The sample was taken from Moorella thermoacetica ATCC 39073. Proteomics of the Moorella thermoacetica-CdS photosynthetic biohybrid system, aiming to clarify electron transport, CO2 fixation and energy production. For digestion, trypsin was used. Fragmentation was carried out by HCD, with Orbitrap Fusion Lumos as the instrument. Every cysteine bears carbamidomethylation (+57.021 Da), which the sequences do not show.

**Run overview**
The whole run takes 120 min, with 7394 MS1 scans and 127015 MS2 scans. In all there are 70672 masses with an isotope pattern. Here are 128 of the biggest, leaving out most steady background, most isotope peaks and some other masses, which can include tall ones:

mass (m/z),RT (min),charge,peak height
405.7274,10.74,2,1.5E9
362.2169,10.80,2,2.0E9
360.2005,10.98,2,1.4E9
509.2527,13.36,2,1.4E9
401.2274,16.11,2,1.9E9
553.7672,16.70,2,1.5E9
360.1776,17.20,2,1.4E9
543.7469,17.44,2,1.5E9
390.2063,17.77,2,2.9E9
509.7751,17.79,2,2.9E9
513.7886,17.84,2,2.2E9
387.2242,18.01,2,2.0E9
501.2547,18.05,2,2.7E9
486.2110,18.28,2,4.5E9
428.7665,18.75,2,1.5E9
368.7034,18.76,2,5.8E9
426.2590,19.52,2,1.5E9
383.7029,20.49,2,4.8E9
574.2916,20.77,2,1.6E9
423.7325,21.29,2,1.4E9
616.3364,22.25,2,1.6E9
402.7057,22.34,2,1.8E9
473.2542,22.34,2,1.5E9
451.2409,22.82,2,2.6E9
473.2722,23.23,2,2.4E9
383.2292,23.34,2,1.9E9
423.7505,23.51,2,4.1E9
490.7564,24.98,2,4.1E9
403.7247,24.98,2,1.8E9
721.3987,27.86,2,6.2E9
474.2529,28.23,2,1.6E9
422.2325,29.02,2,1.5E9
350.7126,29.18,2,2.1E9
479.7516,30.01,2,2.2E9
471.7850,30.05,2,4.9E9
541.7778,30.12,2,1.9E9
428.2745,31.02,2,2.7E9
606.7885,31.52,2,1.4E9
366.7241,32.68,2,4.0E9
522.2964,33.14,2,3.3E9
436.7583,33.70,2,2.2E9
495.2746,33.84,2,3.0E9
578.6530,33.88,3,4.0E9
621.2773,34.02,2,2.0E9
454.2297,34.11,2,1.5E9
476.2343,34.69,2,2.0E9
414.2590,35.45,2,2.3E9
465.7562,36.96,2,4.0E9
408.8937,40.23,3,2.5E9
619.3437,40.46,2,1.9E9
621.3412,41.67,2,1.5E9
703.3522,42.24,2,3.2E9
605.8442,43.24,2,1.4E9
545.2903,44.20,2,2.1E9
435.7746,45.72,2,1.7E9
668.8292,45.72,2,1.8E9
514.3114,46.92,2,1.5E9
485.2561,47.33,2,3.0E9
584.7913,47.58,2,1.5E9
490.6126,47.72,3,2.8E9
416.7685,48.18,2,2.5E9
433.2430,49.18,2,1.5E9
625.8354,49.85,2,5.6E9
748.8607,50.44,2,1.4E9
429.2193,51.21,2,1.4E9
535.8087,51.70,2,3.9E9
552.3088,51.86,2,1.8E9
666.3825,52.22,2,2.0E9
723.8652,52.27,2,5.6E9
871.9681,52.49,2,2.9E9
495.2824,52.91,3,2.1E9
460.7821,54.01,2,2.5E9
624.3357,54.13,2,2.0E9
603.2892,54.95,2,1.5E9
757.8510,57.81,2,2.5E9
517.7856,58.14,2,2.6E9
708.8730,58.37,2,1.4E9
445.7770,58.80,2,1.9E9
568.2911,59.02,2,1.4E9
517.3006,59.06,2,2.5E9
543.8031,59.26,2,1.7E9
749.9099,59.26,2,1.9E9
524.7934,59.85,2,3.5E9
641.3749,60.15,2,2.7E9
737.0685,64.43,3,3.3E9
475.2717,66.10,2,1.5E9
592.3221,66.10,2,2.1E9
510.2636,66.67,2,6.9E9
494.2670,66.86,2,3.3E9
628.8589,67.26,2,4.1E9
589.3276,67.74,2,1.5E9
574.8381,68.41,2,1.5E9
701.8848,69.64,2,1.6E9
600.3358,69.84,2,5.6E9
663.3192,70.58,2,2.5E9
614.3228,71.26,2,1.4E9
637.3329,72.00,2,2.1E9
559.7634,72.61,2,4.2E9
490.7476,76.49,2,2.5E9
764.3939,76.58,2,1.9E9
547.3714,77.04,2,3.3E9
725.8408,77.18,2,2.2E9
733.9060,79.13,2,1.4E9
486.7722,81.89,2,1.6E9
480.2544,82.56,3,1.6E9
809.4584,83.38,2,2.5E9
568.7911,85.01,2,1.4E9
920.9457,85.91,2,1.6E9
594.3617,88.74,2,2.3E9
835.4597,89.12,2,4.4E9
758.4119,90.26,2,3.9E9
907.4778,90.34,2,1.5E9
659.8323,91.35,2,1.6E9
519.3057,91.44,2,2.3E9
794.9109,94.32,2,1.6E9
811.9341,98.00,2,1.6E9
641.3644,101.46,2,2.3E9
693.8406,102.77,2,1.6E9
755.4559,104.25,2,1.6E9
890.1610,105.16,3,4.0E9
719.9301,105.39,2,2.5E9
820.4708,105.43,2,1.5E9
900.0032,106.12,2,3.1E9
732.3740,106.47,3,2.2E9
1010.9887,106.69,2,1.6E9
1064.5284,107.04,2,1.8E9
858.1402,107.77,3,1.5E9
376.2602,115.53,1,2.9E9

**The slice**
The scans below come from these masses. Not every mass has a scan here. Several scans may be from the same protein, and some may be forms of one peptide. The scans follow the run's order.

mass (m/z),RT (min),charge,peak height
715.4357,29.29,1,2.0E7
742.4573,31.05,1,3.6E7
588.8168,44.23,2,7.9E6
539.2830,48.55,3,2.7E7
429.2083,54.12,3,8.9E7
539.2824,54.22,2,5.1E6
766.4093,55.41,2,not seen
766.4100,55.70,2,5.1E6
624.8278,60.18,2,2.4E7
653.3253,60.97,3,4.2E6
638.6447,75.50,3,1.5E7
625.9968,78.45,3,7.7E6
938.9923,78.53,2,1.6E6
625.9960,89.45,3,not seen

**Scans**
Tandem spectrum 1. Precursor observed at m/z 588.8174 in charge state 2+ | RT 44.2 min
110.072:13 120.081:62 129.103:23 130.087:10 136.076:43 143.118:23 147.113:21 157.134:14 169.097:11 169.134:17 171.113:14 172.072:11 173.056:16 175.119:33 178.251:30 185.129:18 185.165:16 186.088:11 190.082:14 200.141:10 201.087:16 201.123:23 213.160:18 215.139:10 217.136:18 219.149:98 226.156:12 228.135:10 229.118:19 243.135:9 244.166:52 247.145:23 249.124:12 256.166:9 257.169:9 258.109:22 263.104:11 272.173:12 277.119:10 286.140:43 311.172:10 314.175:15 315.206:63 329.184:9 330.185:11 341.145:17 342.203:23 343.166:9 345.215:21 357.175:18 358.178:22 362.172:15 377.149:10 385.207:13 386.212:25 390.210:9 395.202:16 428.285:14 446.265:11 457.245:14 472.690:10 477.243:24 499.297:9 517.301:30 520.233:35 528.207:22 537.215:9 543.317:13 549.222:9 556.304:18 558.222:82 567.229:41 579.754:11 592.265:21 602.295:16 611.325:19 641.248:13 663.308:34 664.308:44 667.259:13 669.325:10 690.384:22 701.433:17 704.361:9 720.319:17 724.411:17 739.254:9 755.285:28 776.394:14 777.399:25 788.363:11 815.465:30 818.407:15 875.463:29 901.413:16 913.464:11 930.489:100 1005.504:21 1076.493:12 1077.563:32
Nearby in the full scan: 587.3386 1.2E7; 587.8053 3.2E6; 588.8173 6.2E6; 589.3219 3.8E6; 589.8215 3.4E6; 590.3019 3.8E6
Possible identities:
#1 VFDNLAATTPK (0.99)
Source protein: Pyruvate:ferredoxin oxidoreductase (Moth_0064, Q2RMD6)
Peak labels: 930.489 -> y(9), 219.149 -> a(2), 120.081 -> imm F, 244.166 -> y(2), 1077.563 -> y(10), 517.301 -> y(5), 815.465 -> y(8), 247.145 -> b(2), 129.103 -> y(1)-H2O, 147.113 -> y(1), 345.215 -> y(3), 362.172 -> b(3), 226.156 -> y(2)-H2O, 446.265 -> y(4), 913.464 -> y(9)-NH3, 130.087 -> y(1)-NH3, 377.149 -> int(FDN), 256.166 -> int(LAA)

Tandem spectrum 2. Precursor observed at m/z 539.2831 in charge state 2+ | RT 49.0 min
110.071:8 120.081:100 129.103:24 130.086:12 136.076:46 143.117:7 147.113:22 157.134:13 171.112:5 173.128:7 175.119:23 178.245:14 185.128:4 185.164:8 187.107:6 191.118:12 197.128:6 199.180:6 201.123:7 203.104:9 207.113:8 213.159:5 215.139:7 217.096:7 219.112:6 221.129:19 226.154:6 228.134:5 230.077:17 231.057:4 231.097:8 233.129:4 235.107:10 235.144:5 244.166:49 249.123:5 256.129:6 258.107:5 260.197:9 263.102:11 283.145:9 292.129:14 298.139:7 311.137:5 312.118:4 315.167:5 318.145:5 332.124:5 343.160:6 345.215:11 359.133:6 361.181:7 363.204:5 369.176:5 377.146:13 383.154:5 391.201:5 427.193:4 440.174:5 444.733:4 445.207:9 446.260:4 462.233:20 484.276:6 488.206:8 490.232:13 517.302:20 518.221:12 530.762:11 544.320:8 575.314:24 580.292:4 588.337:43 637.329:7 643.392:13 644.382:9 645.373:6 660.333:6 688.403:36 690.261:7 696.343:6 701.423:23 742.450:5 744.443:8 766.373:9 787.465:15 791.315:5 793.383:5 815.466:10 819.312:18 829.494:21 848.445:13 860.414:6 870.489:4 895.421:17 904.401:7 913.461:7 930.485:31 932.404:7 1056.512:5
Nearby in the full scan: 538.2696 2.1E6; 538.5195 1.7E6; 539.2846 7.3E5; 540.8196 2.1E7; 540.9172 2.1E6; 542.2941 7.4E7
Compared with scan 1, this peptide measures about 99.07 Da lighter. Shared peaks include that scan's y(1), y(2), y(3), y(4), y(5), y(8) and y(9). Shifted by that mass: scan 1's b(3) to 263.102 (b(2) here).
Possible identities:
#1 FDNLAATTPK (0.99)
Source protein: Pyruvate:ferredoxin oxidoreductase (Moth_0064, Q2RMD6)
Peak labels: 120.081 -> imm F, 244.166 -> y(2), 588.337 -> y(6), 930.485 -> y(9), 129.103 -> y(1)-H2O, 701.423 -> y(7), 147.113 -> y(1), 517.302 -> y(5), 462.233 -> a(4), 377.146 -> b(3), 490.232 -> b(4), 130.086 -> y(1)-NH3, 345.215 -> y(3), 530.762 -> precursor-NH3++, 263.102 -> b(2), 235.107 -> a(2), 815.466 -> y(8), 913.461 -> y(9)-NH3, 343.160 -> int(DNL), 359.133 -> b(3)-H2O, 226.154 -> y(2)-H2O, 446.260 -> y(4)

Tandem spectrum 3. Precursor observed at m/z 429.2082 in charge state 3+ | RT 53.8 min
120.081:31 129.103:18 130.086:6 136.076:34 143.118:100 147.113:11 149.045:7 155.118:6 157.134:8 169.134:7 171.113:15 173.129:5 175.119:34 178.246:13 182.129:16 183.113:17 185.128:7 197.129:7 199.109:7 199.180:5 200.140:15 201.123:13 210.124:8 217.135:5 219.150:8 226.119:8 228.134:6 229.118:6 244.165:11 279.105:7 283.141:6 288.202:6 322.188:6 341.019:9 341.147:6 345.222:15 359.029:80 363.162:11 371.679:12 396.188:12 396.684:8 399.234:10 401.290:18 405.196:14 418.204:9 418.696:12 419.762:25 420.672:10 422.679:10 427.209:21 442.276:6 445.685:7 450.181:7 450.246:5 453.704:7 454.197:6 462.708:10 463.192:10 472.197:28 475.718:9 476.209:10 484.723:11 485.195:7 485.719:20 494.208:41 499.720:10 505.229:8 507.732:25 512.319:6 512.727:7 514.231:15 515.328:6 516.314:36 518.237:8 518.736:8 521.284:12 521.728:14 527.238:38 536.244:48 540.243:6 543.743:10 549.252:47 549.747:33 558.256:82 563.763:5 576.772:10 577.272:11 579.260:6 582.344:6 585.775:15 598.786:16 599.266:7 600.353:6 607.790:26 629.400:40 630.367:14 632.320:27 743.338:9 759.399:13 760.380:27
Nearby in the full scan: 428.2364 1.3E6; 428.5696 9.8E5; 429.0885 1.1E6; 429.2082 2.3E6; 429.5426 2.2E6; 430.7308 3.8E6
Possible identities: unassigned

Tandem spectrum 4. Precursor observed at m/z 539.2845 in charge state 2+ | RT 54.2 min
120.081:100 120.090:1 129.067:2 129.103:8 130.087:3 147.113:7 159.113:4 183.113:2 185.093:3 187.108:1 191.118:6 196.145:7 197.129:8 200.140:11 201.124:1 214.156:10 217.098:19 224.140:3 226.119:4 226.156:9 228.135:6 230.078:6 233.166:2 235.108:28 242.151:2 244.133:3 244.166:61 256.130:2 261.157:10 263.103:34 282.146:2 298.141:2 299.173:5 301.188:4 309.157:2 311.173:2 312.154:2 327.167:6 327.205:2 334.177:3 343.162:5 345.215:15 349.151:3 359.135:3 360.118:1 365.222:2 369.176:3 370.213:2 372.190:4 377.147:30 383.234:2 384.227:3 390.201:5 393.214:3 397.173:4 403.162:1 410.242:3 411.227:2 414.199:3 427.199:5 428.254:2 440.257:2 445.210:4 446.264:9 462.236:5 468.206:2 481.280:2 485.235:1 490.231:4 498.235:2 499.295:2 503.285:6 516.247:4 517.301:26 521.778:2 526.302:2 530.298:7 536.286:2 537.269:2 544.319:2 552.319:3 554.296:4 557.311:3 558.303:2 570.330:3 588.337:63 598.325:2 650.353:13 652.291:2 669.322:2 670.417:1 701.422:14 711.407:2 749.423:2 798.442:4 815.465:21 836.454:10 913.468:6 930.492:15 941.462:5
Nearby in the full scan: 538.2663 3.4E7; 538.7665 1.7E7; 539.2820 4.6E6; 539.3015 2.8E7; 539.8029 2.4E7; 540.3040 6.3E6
Same precursor as scan 2, but 5 min later. Recurring here: scan 2's y(2), y(3), y(4), y(5), y(6), y(7), y(8) and y(9).
Possible identities:
#1 FDNLAATTPK (0.99)
Source protein: Pyruvate:ferredoxin oxidoreductase (Moth_0064, Q2RMD6)
Peak labels: 120.081 -> imm F, 588.337 -> y(6), 244.166 -> y(2), 263.103 -> b(2), 377.147 -> b(3), 235.108 -> a(2), 517.301 -> y(5), 815.465 -> y(8), 930.492 -> y(9), 345.215 -> y(3), 701.422 -> y(7), 200.140 -> int(NL-CO), 226.156 -> y(2)-H2O, 446.264 -> y(4), 129.103 -> y(1)-H2O, 147.113 -> y(1), 228.135 -> int(NL), 230.078 -> int(DN), 913.468 -> y(9)-NH3, 462.236 -> a(4), 343.162 -> int(DNL), 299.173 -> int(NLA), 798.442 -> y(8)-NH3, 490.231 -> b(4), 414.199 -> int(DNLA), 359.135 -> b(3)-H2O, 130.087 -> y(1)-NH3, 349.151 -> a(3), 570.330 -> y(6)-H2O, 327.205 -> y(3)-H2O, 428.254 -> y(4)-H2O, 360.118 -> b(3)-NH3

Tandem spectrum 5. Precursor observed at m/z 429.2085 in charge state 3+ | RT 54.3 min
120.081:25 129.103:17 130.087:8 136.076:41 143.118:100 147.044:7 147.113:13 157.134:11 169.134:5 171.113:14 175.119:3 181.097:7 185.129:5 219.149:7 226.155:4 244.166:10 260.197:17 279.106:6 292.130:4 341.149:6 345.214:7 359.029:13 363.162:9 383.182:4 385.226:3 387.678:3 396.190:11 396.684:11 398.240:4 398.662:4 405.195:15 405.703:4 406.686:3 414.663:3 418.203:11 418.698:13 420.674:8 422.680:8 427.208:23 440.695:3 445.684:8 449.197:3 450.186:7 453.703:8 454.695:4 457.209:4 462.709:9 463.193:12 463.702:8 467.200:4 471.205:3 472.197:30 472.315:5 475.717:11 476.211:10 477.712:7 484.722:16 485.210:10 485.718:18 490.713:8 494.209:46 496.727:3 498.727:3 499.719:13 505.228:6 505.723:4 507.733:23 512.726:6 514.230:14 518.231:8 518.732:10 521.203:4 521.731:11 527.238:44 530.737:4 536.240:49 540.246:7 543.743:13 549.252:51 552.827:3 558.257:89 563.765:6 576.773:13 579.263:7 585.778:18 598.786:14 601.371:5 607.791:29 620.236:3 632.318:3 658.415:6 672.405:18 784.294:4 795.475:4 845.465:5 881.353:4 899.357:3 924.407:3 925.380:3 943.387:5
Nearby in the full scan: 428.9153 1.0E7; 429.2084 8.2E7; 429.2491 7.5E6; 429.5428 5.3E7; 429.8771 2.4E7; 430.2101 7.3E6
Compared with scan 1, this peptide measures about 108.98 Da heavier. Shared peaks include scan 1's y(1), y(2) and y(3).
Possible identities:
#1 AVFDNLAATTPK with a calcium ion in place of two protons (+37.947 Da) (unlocalised) (0.90)
Source protein: Pyruvate:ferredoxin oxidoreductase (Moth_0064, Q2RMD6)
Peak labels: 143.118 -> a(2), 558.257 -> y(10)++, 549.252 -> y(10)-H2O++, 607.791 -> y(11)++, 120.081 -> imm F, 129.103 -> y(1)-H2O, 484.722 -> y(9)++, 598.786 -> y(11)-H2O++, 171.113 -> b(2), 147.113 -> y(1), 475.717 -> y(9)-H2O++, 244.166 -> y(2), 476.211 -> y(9)-NH3++, 130.087 -> y(1)-NH3, 345.214 -> y(3), 226.155 -> y(2)-H2O

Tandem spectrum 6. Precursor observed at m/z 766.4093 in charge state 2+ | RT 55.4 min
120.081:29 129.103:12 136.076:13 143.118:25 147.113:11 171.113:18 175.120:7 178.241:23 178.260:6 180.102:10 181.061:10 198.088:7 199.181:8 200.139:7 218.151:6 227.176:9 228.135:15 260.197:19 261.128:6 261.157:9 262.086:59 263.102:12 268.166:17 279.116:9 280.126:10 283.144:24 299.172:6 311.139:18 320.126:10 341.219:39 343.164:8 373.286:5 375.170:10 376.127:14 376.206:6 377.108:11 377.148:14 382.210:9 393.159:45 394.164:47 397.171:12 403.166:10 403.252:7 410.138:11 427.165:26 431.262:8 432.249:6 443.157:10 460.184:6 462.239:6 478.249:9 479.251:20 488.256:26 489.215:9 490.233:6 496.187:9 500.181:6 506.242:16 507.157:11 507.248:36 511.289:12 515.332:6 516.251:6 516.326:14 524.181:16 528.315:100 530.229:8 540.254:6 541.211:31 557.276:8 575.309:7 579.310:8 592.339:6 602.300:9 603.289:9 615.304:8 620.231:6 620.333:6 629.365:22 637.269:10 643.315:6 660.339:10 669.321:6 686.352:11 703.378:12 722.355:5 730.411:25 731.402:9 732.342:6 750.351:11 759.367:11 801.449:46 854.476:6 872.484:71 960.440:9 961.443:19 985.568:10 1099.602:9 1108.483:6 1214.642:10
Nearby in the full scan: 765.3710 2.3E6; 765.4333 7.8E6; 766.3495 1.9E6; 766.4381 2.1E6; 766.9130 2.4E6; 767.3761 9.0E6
Against scan 1, this peptide measures about 355.18 Da heavier. Shared peaks include scan 1's y(1). Shifted by that mass: scan 1's y(4) to 801.449 (y(7) here), y(5) to 872.484 (y(8) here).
Possible identities:
#1 AVFDNLAATTPK[+42.0106]NK (0.90)
Source protein: Pyruvate:ferredoxin oxidoreductase (Moth_0064, Q2RMD6)
Peak labels: 528.315 -> y(4), 872.484 -> y(8), 801.449 -> y(7), 120.081 -> imm F, 143.118 -> a(2), 730.411 -> y(6), 629.365 -> y(5), 171.113 -> b(2), 377.148 -> int(FDN), 511.289 -> y(4)-NH3, 129.103 -> y(1)-H2O, 147.113 -> y(1), 985.568 -> y(9), 660.339 -> b(6), 1214.642 -> y(11), 261.157 -> y(2), 1099.602 -> y(10), 382.210 -> int(PK[+42.0106]N), 431.262 -> y(3), 530.229 -> b(5)-NH3, 343.164 -> int(DNL), 643.315 -> b(6)-NH3, 854.476 -> y(8)-H2O, 299.172 -> int(NLA), 490.233 -> int(FDNL)

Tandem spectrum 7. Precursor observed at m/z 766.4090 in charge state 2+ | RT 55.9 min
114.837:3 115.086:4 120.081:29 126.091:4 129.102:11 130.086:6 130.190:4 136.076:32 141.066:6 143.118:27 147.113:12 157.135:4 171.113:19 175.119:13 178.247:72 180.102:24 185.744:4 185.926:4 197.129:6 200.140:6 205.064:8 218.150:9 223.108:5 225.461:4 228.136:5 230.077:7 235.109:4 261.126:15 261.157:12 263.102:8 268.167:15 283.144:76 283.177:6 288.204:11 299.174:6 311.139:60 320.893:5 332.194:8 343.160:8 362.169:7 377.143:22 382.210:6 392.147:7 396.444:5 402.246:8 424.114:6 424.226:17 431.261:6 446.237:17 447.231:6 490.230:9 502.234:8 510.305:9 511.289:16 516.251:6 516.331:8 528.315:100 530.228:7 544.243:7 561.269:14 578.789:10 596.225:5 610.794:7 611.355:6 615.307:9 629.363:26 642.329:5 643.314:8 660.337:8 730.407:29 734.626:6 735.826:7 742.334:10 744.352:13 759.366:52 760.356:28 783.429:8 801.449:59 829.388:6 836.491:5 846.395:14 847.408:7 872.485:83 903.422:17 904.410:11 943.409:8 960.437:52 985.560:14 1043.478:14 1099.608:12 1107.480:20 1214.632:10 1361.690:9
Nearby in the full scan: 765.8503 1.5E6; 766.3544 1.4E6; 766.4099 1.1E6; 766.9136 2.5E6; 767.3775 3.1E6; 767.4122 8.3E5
Same precursor as scan 6. The peaks in common include scan 6's y(4), y(5), y(6), y(7), y(8), y(9), y(10) and y(11).
Possible identities:
#1 AVFDNLAATTPK[+42.0106]NK (0.90)
Source protein: Pyruvate:ferredoxin oxidoreductase (Moth_0064, Q2RMD6)
Peak labels: 528.315 -> y(4), 872.485 -> y(8), 801.449 -> y(7), 730.407 -> y(6), 120.081 -> imm F, 143.118 -> a(2), 629.363 -> y(5), 377.143 -> int(FDN), 171.113 -> b(2), 511.289 -> y(4)-NH3, 985.560 -> y(9), 147.113 -> y(1), 261.157 -> y(2), 1099.608 -> y(10), 129.102 -> y(1)-H2O, 1214.632 -> y(11), 510.305 -> y(4)-H2O, 490.230 -> int(FDNL), 643.314 -> b(6)-NH3, 660.337 -> b(6), 783.429 -> y(7)-H2O, 343.160 -> int(DNL), 362.169 -> int(VFD), 530.228 -> b(5)-NH3, 611.355 -> y(5)-H2O, 431.261 -> y(3), 299.174 -> int(NLA), 130.086 -> y(1)-NH3, 382.210 -> int(PK[+42.0106]N), 642.329 -> b(6)-H2O, 126.091 -> imm K(ac)-NH3

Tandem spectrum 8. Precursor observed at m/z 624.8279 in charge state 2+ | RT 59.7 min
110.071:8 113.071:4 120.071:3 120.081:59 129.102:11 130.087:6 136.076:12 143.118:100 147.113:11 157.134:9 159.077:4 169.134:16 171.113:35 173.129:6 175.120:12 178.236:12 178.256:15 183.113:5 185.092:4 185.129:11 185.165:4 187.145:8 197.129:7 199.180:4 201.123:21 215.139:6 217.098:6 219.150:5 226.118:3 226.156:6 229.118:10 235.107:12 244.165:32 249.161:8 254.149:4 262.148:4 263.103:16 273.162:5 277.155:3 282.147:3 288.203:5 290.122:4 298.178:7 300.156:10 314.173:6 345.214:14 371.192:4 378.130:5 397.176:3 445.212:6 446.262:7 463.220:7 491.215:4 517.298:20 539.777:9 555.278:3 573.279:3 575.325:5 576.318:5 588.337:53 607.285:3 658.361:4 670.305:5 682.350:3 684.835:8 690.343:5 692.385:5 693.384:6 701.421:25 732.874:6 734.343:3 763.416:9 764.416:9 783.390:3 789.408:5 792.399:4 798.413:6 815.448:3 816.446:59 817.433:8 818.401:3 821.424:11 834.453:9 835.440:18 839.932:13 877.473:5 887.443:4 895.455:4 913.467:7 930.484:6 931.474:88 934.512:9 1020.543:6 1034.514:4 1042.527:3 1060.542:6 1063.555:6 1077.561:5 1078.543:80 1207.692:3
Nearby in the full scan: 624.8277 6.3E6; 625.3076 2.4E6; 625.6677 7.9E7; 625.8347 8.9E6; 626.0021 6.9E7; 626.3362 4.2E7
Compared with scan 5, the neutral mass is about 36.96 Da lighter. Recurring here: scan 5's b(2), y(1), y(2) and y(3). Moved by the same mass, divided by the ion's charge: that scan's y(10)++ to 539.777.
Possible identities:
#1 AVFDN[+0.9840]LAATTPK (0.99)
Source protein: Pyruvate:ferredoxin oxidoreductase (Moth_0064, Q2RMD6)
Peak labels: 143.118 -> a(2), 931.474 -> y(9), 1078.543 -> y(10), 120.081 -> imm F, 816.446 -> y(8), 588.337 -> y(6), 171.113 -> b(2), 244.165 -> y(2), 701.421 -> y(7), 201.123 -> int(N[+0.9840]L-CO), 517.298 -> y(5), 263.103 -> int(FD), 345.214 -> y(3), 235.107 -> int(FD-CO), 185.129 -> int(LA), 147.113 -> y(1), 129.102 -> y(1)-H2O, 229.118 -> int(N[+0.9840]L), 300.156 -> int(N[+0.9840]LA), 539.777 -> y(10)++, 157.134 -> int(LA-CO), 913.467 -> y(9)-H2O, 446.262 -> y(4), 130.087 -> y(1)-NH3, 226.156 -> y(2)-H2O, 1060.542 -> y(10)-H2O, 378.130 -> int(FDN[+0.9840]), 491.215 -> int(FDN[+0.9840]L), 371.192 -> int(N[+0.9840]LAA)

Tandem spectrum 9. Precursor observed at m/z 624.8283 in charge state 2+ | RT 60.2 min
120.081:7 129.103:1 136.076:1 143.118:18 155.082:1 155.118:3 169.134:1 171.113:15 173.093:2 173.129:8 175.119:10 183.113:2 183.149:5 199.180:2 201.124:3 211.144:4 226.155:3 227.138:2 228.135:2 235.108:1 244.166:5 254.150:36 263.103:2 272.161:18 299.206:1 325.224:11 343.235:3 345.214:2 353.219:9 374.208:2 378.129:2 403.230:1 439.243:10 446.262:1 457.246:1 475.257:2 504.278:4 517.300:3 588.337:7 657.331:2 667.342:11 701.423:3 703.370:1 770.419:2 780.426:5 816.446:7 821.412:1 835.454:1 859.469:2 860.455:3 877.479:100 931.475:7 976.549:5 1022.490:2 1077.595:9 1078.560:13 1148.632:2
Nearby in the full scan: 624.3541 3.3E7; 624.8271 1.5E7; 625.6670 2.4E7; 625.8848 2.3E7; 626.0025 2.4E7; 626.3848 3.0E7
The same precursor as scan 8 and at about the same time. The peaks in common include that scan's y(2), y(3), y(4), y(5), y(6), y(7), y(8) and y(9).
Possible identities:
#1 AVFDN[+0.9840]LAATTPK (0.99)
Source protein: Pyruvate:ferredoxin oxidoreductase (Moth_0064, Q2RMD6)
Peak labels: 143.118 -> a(2), 171.113 -> b(2), 931.475 -> y(9), 816.446 -> y(8), 588.337 -> y(6), 120.081 -> imm F, 244.166 -> y(2), 226.155 -> y(2)-H2O, 701.423 -> y(7), 517.300 -> y(5), 227.138 -> y(2)-NH3, 345.214 -> y(3), 378.129 -> int(FDN[+0.9840]), 446.262 -> y(4), 129.103 -> y(1)-H2O

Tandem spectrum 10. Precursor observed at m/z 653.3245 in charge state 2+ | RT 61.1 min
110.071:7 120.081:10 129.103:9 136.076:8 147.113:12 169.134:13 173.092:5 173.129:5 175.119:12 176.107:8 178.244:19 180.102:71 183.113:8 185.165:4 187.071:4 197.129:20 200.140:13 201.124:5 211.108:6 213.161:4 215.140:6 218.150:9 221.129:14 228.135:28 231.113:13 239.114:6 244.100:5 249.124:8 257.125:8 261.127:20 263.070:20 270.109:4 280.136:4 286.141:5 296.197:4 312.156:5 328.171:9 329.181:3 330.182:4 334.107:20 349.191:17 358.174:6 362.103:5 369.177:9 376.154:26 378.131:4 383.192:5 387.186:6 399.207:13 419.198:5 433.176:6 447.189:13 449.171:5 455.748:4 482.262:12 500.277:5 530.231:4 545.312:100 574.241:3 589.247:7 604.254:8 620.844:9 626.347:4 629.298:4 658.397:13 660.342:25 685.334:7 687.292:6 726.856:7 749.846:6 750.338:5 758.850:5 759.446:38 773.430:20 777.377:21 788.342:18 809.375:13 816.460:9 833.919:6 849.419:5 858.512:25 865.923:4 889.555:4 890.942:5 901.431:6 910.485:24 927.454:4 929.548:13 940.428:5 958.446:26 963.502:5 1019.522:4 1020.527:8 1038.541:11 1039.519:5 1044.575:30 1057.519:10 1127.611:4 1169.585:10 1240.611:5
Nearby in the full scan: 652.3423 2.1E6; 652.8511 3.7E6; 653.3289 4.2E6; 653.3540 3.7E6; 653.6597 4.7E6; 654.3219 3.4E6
Possible identities:
#1 FTVGITDDVTHT (0.90)
Source protein: Pyruvate:ferredoxin oxidoreductase (Moth_0064, Q2RMD6)
Peak labels: 958.446 -> y(9), 788.342 -> y(7), 221.129 -> a(2), 231.113 -> b(2)-H2O, 120.081 -> imm F, 1057.519 -> y(10), 257.125 -> y(2), 249.124 -> b(2), 110.071 -> imm H, 687.292 -> y(6), 901.431 -> y(8), 239.114 -> y(2)-H2O, 358.174 -> y(3), 940.428 -> y(9)-H2O, 1039.519 -> y(10)-H2O, 330.182 -> b(3)-H2O

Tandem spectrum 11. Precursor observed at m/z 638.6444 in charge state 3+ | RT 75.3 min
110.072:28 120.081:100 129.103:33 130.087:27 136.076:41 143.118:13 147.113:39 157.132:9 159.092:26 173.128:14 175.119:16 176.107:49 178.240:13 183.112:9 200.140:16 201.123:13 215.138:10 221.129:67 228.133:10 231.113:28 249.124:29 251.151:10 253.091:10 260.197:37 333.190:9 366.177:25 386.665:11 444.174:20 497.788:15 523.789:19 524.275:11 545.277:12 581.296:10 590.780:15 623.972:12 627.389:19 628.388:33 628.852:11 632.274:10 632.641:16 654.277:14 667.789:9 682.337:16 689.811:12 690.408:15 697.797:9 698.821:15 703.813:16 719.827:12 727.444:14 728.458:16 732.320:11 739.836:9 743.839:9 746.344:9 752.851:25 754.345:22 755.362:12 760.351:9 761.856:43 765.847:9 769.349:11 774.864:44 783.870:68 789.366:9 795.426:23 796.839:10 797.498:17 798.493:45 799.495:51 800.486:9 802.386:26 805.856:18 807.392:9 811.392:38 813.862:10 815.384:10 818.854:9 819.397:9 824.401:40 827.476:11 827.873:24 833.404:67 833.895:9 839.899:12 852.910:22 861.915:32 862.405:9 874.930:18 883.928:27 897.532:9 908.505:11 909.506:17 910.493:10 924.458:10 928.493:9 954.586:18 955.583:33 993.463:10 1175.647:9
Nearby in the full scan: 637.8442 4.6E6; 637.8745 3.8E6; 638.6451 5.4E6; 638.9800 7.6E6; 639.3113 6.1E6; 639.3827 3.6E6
Possible identities:
#1 FTVGITDDVTHTSLEIK + a calcium ion in place of two protons (+37.947 Da) (site open) (0.90)
Source protein: Pyruvate:ferredoxin oxidoreductase (Moth_0064, Q2RMD6)
Peak labels: 120.081 -> imm F, 783.870 -> y(14)++, 221.129 -> a(2), 833.404 -> y(15)++, 774.864 -> y(14)-H2O++, 824.401 -> y(15)-H2O++, 147.113 -> y(1), 260.197 -> y(2), 129.103 -> y(1)-H2O, 249.124 -> b(2), 231.113 -> b(2)-H2O, 110.072 -> imm H, 130.087 -> y(1)-NH3, 883.928 -> y(16)++, 827.873 -> b(15)++, 754.345 -> b(14)-H2O++, 874.930 -> y(16)-H2O++, 632.641 -> precursor-H2O+++, 690.408 -> y(6), 698.821 -> y(12)++, 654.277 -> b(12)-H2O++, 755.362 -> y(13)++, 689.811 -> y(12)-H2O++, 910.493 -> y(8)-H2O, 746.344 -> y(13)-H2O++, 818.854 -> b(15)-H2O++, 697.797 -> b(13)-H2O++

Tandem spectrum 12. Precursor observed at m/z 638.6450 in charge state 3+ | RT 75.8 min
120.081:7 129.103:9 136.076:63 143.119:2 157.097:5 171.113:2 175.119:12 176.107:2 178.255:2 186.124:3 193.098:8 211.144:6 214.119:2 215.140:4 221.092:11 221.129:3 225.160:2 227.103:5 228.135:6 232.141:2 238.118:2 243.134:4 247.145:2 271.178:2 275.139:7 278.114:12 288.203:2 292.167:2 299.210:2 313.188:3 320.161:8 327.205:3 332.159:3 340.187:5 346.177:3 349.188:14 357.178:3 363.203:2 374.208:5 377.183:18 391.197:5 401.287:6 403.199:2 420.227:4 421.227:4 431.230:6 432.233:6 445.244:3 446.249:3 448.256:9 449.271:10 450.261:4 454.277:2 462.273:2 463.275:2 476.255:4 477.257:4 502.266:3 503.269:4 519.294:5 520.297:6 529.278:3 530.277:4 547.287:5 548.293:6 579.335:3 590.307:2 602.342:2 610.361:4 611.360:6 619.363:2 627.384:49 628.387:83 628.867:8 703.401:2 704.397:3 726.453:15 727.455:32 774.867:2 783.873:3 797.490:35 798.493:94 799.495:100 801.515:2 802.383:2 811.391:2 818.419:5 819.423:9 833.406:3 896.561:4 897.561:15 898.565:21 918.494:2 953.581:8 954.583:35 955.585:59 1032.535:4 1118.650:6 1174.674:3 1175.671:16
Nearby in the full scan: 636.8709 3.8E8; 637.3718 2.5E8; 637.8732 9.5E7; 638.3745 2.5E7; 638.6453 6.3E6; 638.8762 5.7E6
Possible identities:
#1 FTVGITDDVTHTSLEIK with a calcium ion in place of two protons (+37.947 Da) (unlocalised) (0.40)
#2 none of these (0.60)
Source protein: Pyruvate:ferredoxin oxidoreductase (Moth_0064, Q2RMD6), if the peptide is right
Peak labels: 129.103 -> y(1)-H2O, 120.081 -> imm F, 783.873 -> y(14)++, 221.129 -> a(2), 833.406 -> y(15)++, 774.867 -> y(14)-H2O++

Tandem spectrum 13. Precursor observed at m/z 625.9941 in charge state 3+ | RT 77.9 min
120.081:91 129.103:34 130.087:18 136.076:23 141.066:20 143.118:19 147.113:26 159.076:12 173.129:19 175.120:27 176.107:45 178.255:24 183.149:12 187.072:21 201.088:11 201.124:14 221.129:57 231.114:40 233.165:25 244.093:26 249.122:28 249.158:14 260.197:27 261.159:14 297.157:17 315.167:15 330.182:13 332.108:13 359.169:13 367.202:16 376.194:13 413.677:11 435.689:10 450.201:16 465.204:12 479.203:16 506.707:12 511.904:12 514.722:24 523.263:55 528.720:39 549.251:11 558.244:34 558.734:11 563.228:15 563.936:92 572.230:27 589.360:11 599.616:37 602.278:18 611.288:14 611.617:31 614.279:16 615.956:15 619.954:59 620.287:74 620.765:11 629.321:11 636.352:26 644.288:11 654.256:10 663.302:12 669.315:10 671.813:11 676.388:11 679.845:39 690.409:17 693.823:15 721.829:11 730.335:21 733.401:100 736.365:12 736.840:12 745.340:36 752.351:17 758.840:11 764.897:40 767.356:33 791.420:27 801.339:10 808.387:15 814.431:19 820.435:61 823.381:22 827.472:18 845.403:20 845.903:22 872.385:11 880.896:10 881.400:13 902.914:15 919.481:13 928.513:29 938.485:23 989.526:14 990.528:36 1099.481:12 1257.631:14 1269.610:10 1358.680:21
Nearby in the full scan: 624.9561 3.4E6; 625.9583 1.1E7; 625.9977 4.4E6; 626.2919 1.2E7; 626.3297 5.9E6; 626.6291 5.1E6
Relative to scan 11, this peptide measures about 37.95 Da lighter. Recurring here: scan 11's b(2), y(1), y(2) and y(6). Shifted by that mass, divided by the ion's charge: that scan's y(12)++ to 679.845, y(14)++ to 764.897, y(15)++ to 814.431.
Possible identities:
#1 FTVGITDDVTHTSLEIK (0.99)
Source protein: Pyruvate:ferredoxin oxidoreductase (Moth_0064, Q2RMD6)
Peak labels: 120.081 -> imm F, 221.129 -> a(2), 231.114 -> b(2)-H2O, 764.897 -> y(14)++, 679.845 -> y(12)++, 129.103 -> y(1)-H2O, 928.513 -> y(8), 249.122 -> b(2), 260.197 -> y(2), 147.113 -> y(1), 938.485 -> precursor++, 1358.680 -> y(12), 814.431 -> y(15)++, 130.087 -> y(1)-NH3, 690.409 -> y(6), 1257.631 -> y(11), 330.182 -> b(3)-H2O, 332.108 -> int(TDD), 629.321 -> y(11)++, 589.360 -> y(5), 1269.610 -> b(12)-H2O

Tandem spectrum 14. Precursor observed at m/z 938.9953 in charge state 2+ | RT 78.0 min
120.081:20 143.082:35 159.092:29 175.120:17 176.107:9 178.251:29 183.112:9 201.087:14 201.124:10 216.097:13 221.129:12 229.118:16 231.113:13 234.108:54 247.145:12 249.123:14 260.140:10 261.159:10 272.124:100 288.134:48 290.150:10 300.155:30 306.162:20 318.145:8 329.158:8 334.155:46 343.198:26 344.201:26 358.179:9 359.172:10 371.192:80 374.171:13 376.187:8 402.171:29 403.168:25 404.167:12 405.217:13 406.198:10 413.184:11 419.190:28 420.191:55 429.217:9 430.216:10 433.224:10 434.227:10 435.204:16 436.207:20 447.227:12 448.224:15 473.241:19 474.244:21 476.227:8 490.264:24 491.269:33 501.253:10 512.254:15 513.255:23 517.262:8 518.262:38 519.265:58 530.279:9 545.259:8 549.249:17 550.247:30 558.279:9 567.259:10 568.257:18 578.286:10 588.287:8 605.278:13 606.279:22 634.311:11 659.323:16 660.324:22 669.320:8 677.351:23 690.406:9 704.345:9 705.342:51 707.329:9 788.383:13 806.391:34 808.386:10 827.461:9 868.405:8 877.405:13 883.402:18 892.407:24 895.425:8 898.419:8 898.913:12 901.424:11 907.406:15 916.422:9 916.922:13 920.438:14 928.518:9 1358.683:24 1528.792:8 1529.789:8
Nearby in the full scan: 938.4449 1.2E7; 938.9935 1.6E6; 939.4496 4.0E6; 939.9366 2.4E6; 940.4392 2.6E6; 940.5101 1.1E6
Possible identities:
#1 FTVGITDDVTHTSLEIK isolated at M+1 (0.65)
#2 none of these (0.35)
Source protein: Pyruvate:ferredoxin oxidoreductase (Moth_0064, Q2RMD6), if the peptide is right
Peak labels: 1358.683 -> y(12), 120.081 -> imm F, 249.123 -> b(2), 405.217 -> b(4), 231.113 -> b(2)-H2O, 221.129 -> a(2), 690.406 -> y(6), 827.461 -> y(7), 928.518 -> y(8), 1529.789 -> y(14) isotope, 1528.792 -> y(14)

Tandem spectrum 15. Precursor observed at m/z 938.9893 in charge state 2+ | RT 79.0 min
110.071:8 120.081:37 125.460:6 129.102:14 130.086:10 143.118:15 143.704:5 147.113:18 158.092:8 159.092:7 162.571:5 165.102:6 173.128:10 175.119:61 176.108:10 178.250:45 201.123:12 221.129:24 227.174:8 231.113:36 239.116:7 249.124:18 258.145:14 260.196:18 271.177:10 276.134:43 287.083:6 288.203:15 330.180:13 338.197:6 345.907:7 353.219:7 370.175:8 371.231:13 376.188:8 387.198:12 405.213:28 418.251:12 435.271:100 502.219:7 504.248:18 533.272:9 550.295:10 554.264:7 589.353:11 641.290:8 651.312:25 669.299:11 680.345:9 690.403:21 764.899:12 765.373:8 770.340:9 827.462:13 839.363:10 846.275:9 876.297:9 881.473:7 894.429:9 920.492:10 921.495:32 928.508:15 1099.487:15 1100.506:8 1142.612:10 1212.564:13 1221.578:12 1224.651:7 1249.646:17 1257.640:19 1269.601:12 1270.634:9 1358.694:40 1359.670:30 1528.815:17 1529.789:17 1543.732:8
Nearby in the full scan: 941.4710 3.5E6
Possible identities:
#1 FTVGITDDVTHTSLEIK isolated at M+1 (0.99)
Source protein: Pyruvate:ferredoxin oxidoreductase (Moth_0064, Q2RMD6)
Peak labels: 1358.694 -> y(12), 120.081 -> imm F, 231.113 -> b(2)-H2O, 405.213 -> b(4), 221.129 -> a(2), 690.403 -> y(6), 1257.640 -> y(11), 249.124 -> b(2), 260.196 -> y(2), 147.113 -> y(1), 928.508 -> y(8), 258.145 -> int(TVG), 129.102 -> y(1)-H2O, 330.180 -> b(3)-H2O, 827.462 -> y(7), 371.231 -> y(3)-H2O, 387.198 -> b(4)-H2O, 764.899 -> y(14)++, 1269.601 -> b(12)-H2O, 589.353 -> y(5), 1142.612 -> y(10), 130.086 -> y(1)-NH3, 110.071 -> imm H

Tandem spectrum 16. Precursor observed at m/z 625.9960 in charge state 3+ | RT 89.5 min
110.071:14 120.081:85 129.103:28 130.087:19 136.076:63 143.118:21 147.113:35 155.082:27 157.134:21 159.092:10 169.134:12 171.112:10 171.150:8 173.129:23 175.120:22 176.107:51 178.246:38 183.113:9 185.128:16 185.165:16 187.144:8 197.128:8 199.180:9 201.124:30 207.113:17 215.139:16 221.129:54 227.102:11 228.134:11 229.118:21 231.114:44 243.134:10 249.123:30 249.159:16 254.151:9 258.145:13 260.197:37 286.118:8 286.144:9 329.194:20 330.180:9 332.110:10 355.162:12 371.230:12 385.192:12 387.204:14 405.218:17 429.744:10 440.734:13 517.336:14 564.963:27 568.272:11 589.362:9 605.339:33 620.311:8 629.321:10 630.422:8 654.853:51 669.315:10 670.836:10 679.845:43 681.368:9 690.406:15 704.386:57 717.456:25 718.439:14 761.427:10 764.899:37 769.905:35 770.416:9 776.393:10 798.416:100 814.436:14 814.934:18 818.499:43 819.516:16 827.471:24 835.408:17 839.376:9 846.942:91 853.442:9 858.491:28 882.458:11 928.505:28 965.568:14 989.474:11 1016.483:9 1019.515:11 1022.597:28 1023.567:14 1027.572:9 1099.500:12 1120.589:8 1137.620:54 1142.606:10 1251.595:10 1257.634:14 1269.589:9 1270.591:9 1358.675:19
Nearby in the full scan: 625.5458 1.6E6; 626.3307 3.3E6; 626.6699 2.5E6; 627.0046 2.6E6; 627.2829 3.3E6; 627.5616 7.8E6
Same precursor as scan 13, but 12 min later. Recurring here: scan 13's y(6), y(8), y(11), y(11)++, y(12), y(12)++, y(14)++ and y(15)++.
Possible identities:
#1 FTVGITDDVTHTSLEIK (0.99)
Source protein: Pyruvate:ferredoxin oxidoreductase (Moth_0064, Q2RMD6)
Peak labels: 120.081 -> imm F, 221.129 -> a(2), 231.114 -> b(2)-H2O, 679.845 -> y(12)++, 764.899 -> y(14)++, 260.197 -> y(2), 147.113 -> y(1), 249.123 -> b(2), 129.103 -> y(1)-H2O, 928.505 -> y(8), 827.471 -> y(7), 1358.675 -> y(12), 130.087 -> y(1)-NH3, 814.934 -> y(15)++ isotope, 405.218 -> b(4), 690.406 -> y(6), 387.204 -> b(4)-H2O, 1257.634 -> y(11), 110.071 -> imm H, 814.436 -> y(15)++, 258.145 -> int(TVG), 371.230 -> y(3)-H2O, 670.836 -> y(12)-H2O++, 629.321 -> y(11)++, 332.110 -> int(TDD), 1142.606 -> y(10), 330.180 -> b(3)-H2O, 1027.572 -> y(9), 589.362 -> y(5), 620.311 -> precursor-NH3+++

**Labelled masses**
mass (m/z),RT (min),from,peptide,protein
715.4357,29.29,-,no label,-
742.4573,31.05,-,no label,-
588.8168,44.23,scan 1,VFDNLAATTPK,Moth_0064
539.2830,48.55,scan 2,FDNLAATTPK,Moth_0064
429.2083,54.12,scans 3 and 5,"AVFDNLAATTPK plus a calcium ion in place of two protons (+37.947 Da), site not determined",Moth_0064
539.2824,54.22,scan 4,FDNLAATTPK,Moth_0064
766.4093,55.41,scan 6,AVFDNLAATTPK[+42.0106]NK,Moth_0064
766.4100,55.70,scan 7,AVFDNLAATTPK[+42.0106]NK,Moth_0064
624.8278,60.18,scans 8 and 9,AVFDN[+0.9840]LAATTPK,Moth_0064
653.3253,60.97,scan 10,FTVGITDDVTHT,Moth_0064
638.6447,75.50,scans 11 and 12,FTVGITDDVTHTSLEIK with a calcium ion in place of two protons (+37.947 Da); the site is not settled,Moth_0064
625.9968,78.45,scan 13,FTVGITDDVTHTSLEIK,Moth_0064
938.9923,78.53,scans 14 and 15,FTVGITDDVTHTSLEIK isolated at M+1,Moth_0064
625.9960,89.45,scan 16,FTVGITDDVTHTSLEIK,Moth_0064

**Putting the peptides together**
- Scans 1, 2, 4, 5, 6, 7, 8, 9, 10, 11, 13, 15 and 16: 6 peptides of Pyruvate:ferredoxin oxidoreductase (Moth_0064, Q2RMD6). These scans cover residues 374-404 of its 1171 residues. Scans 12 and 14 may belong here too.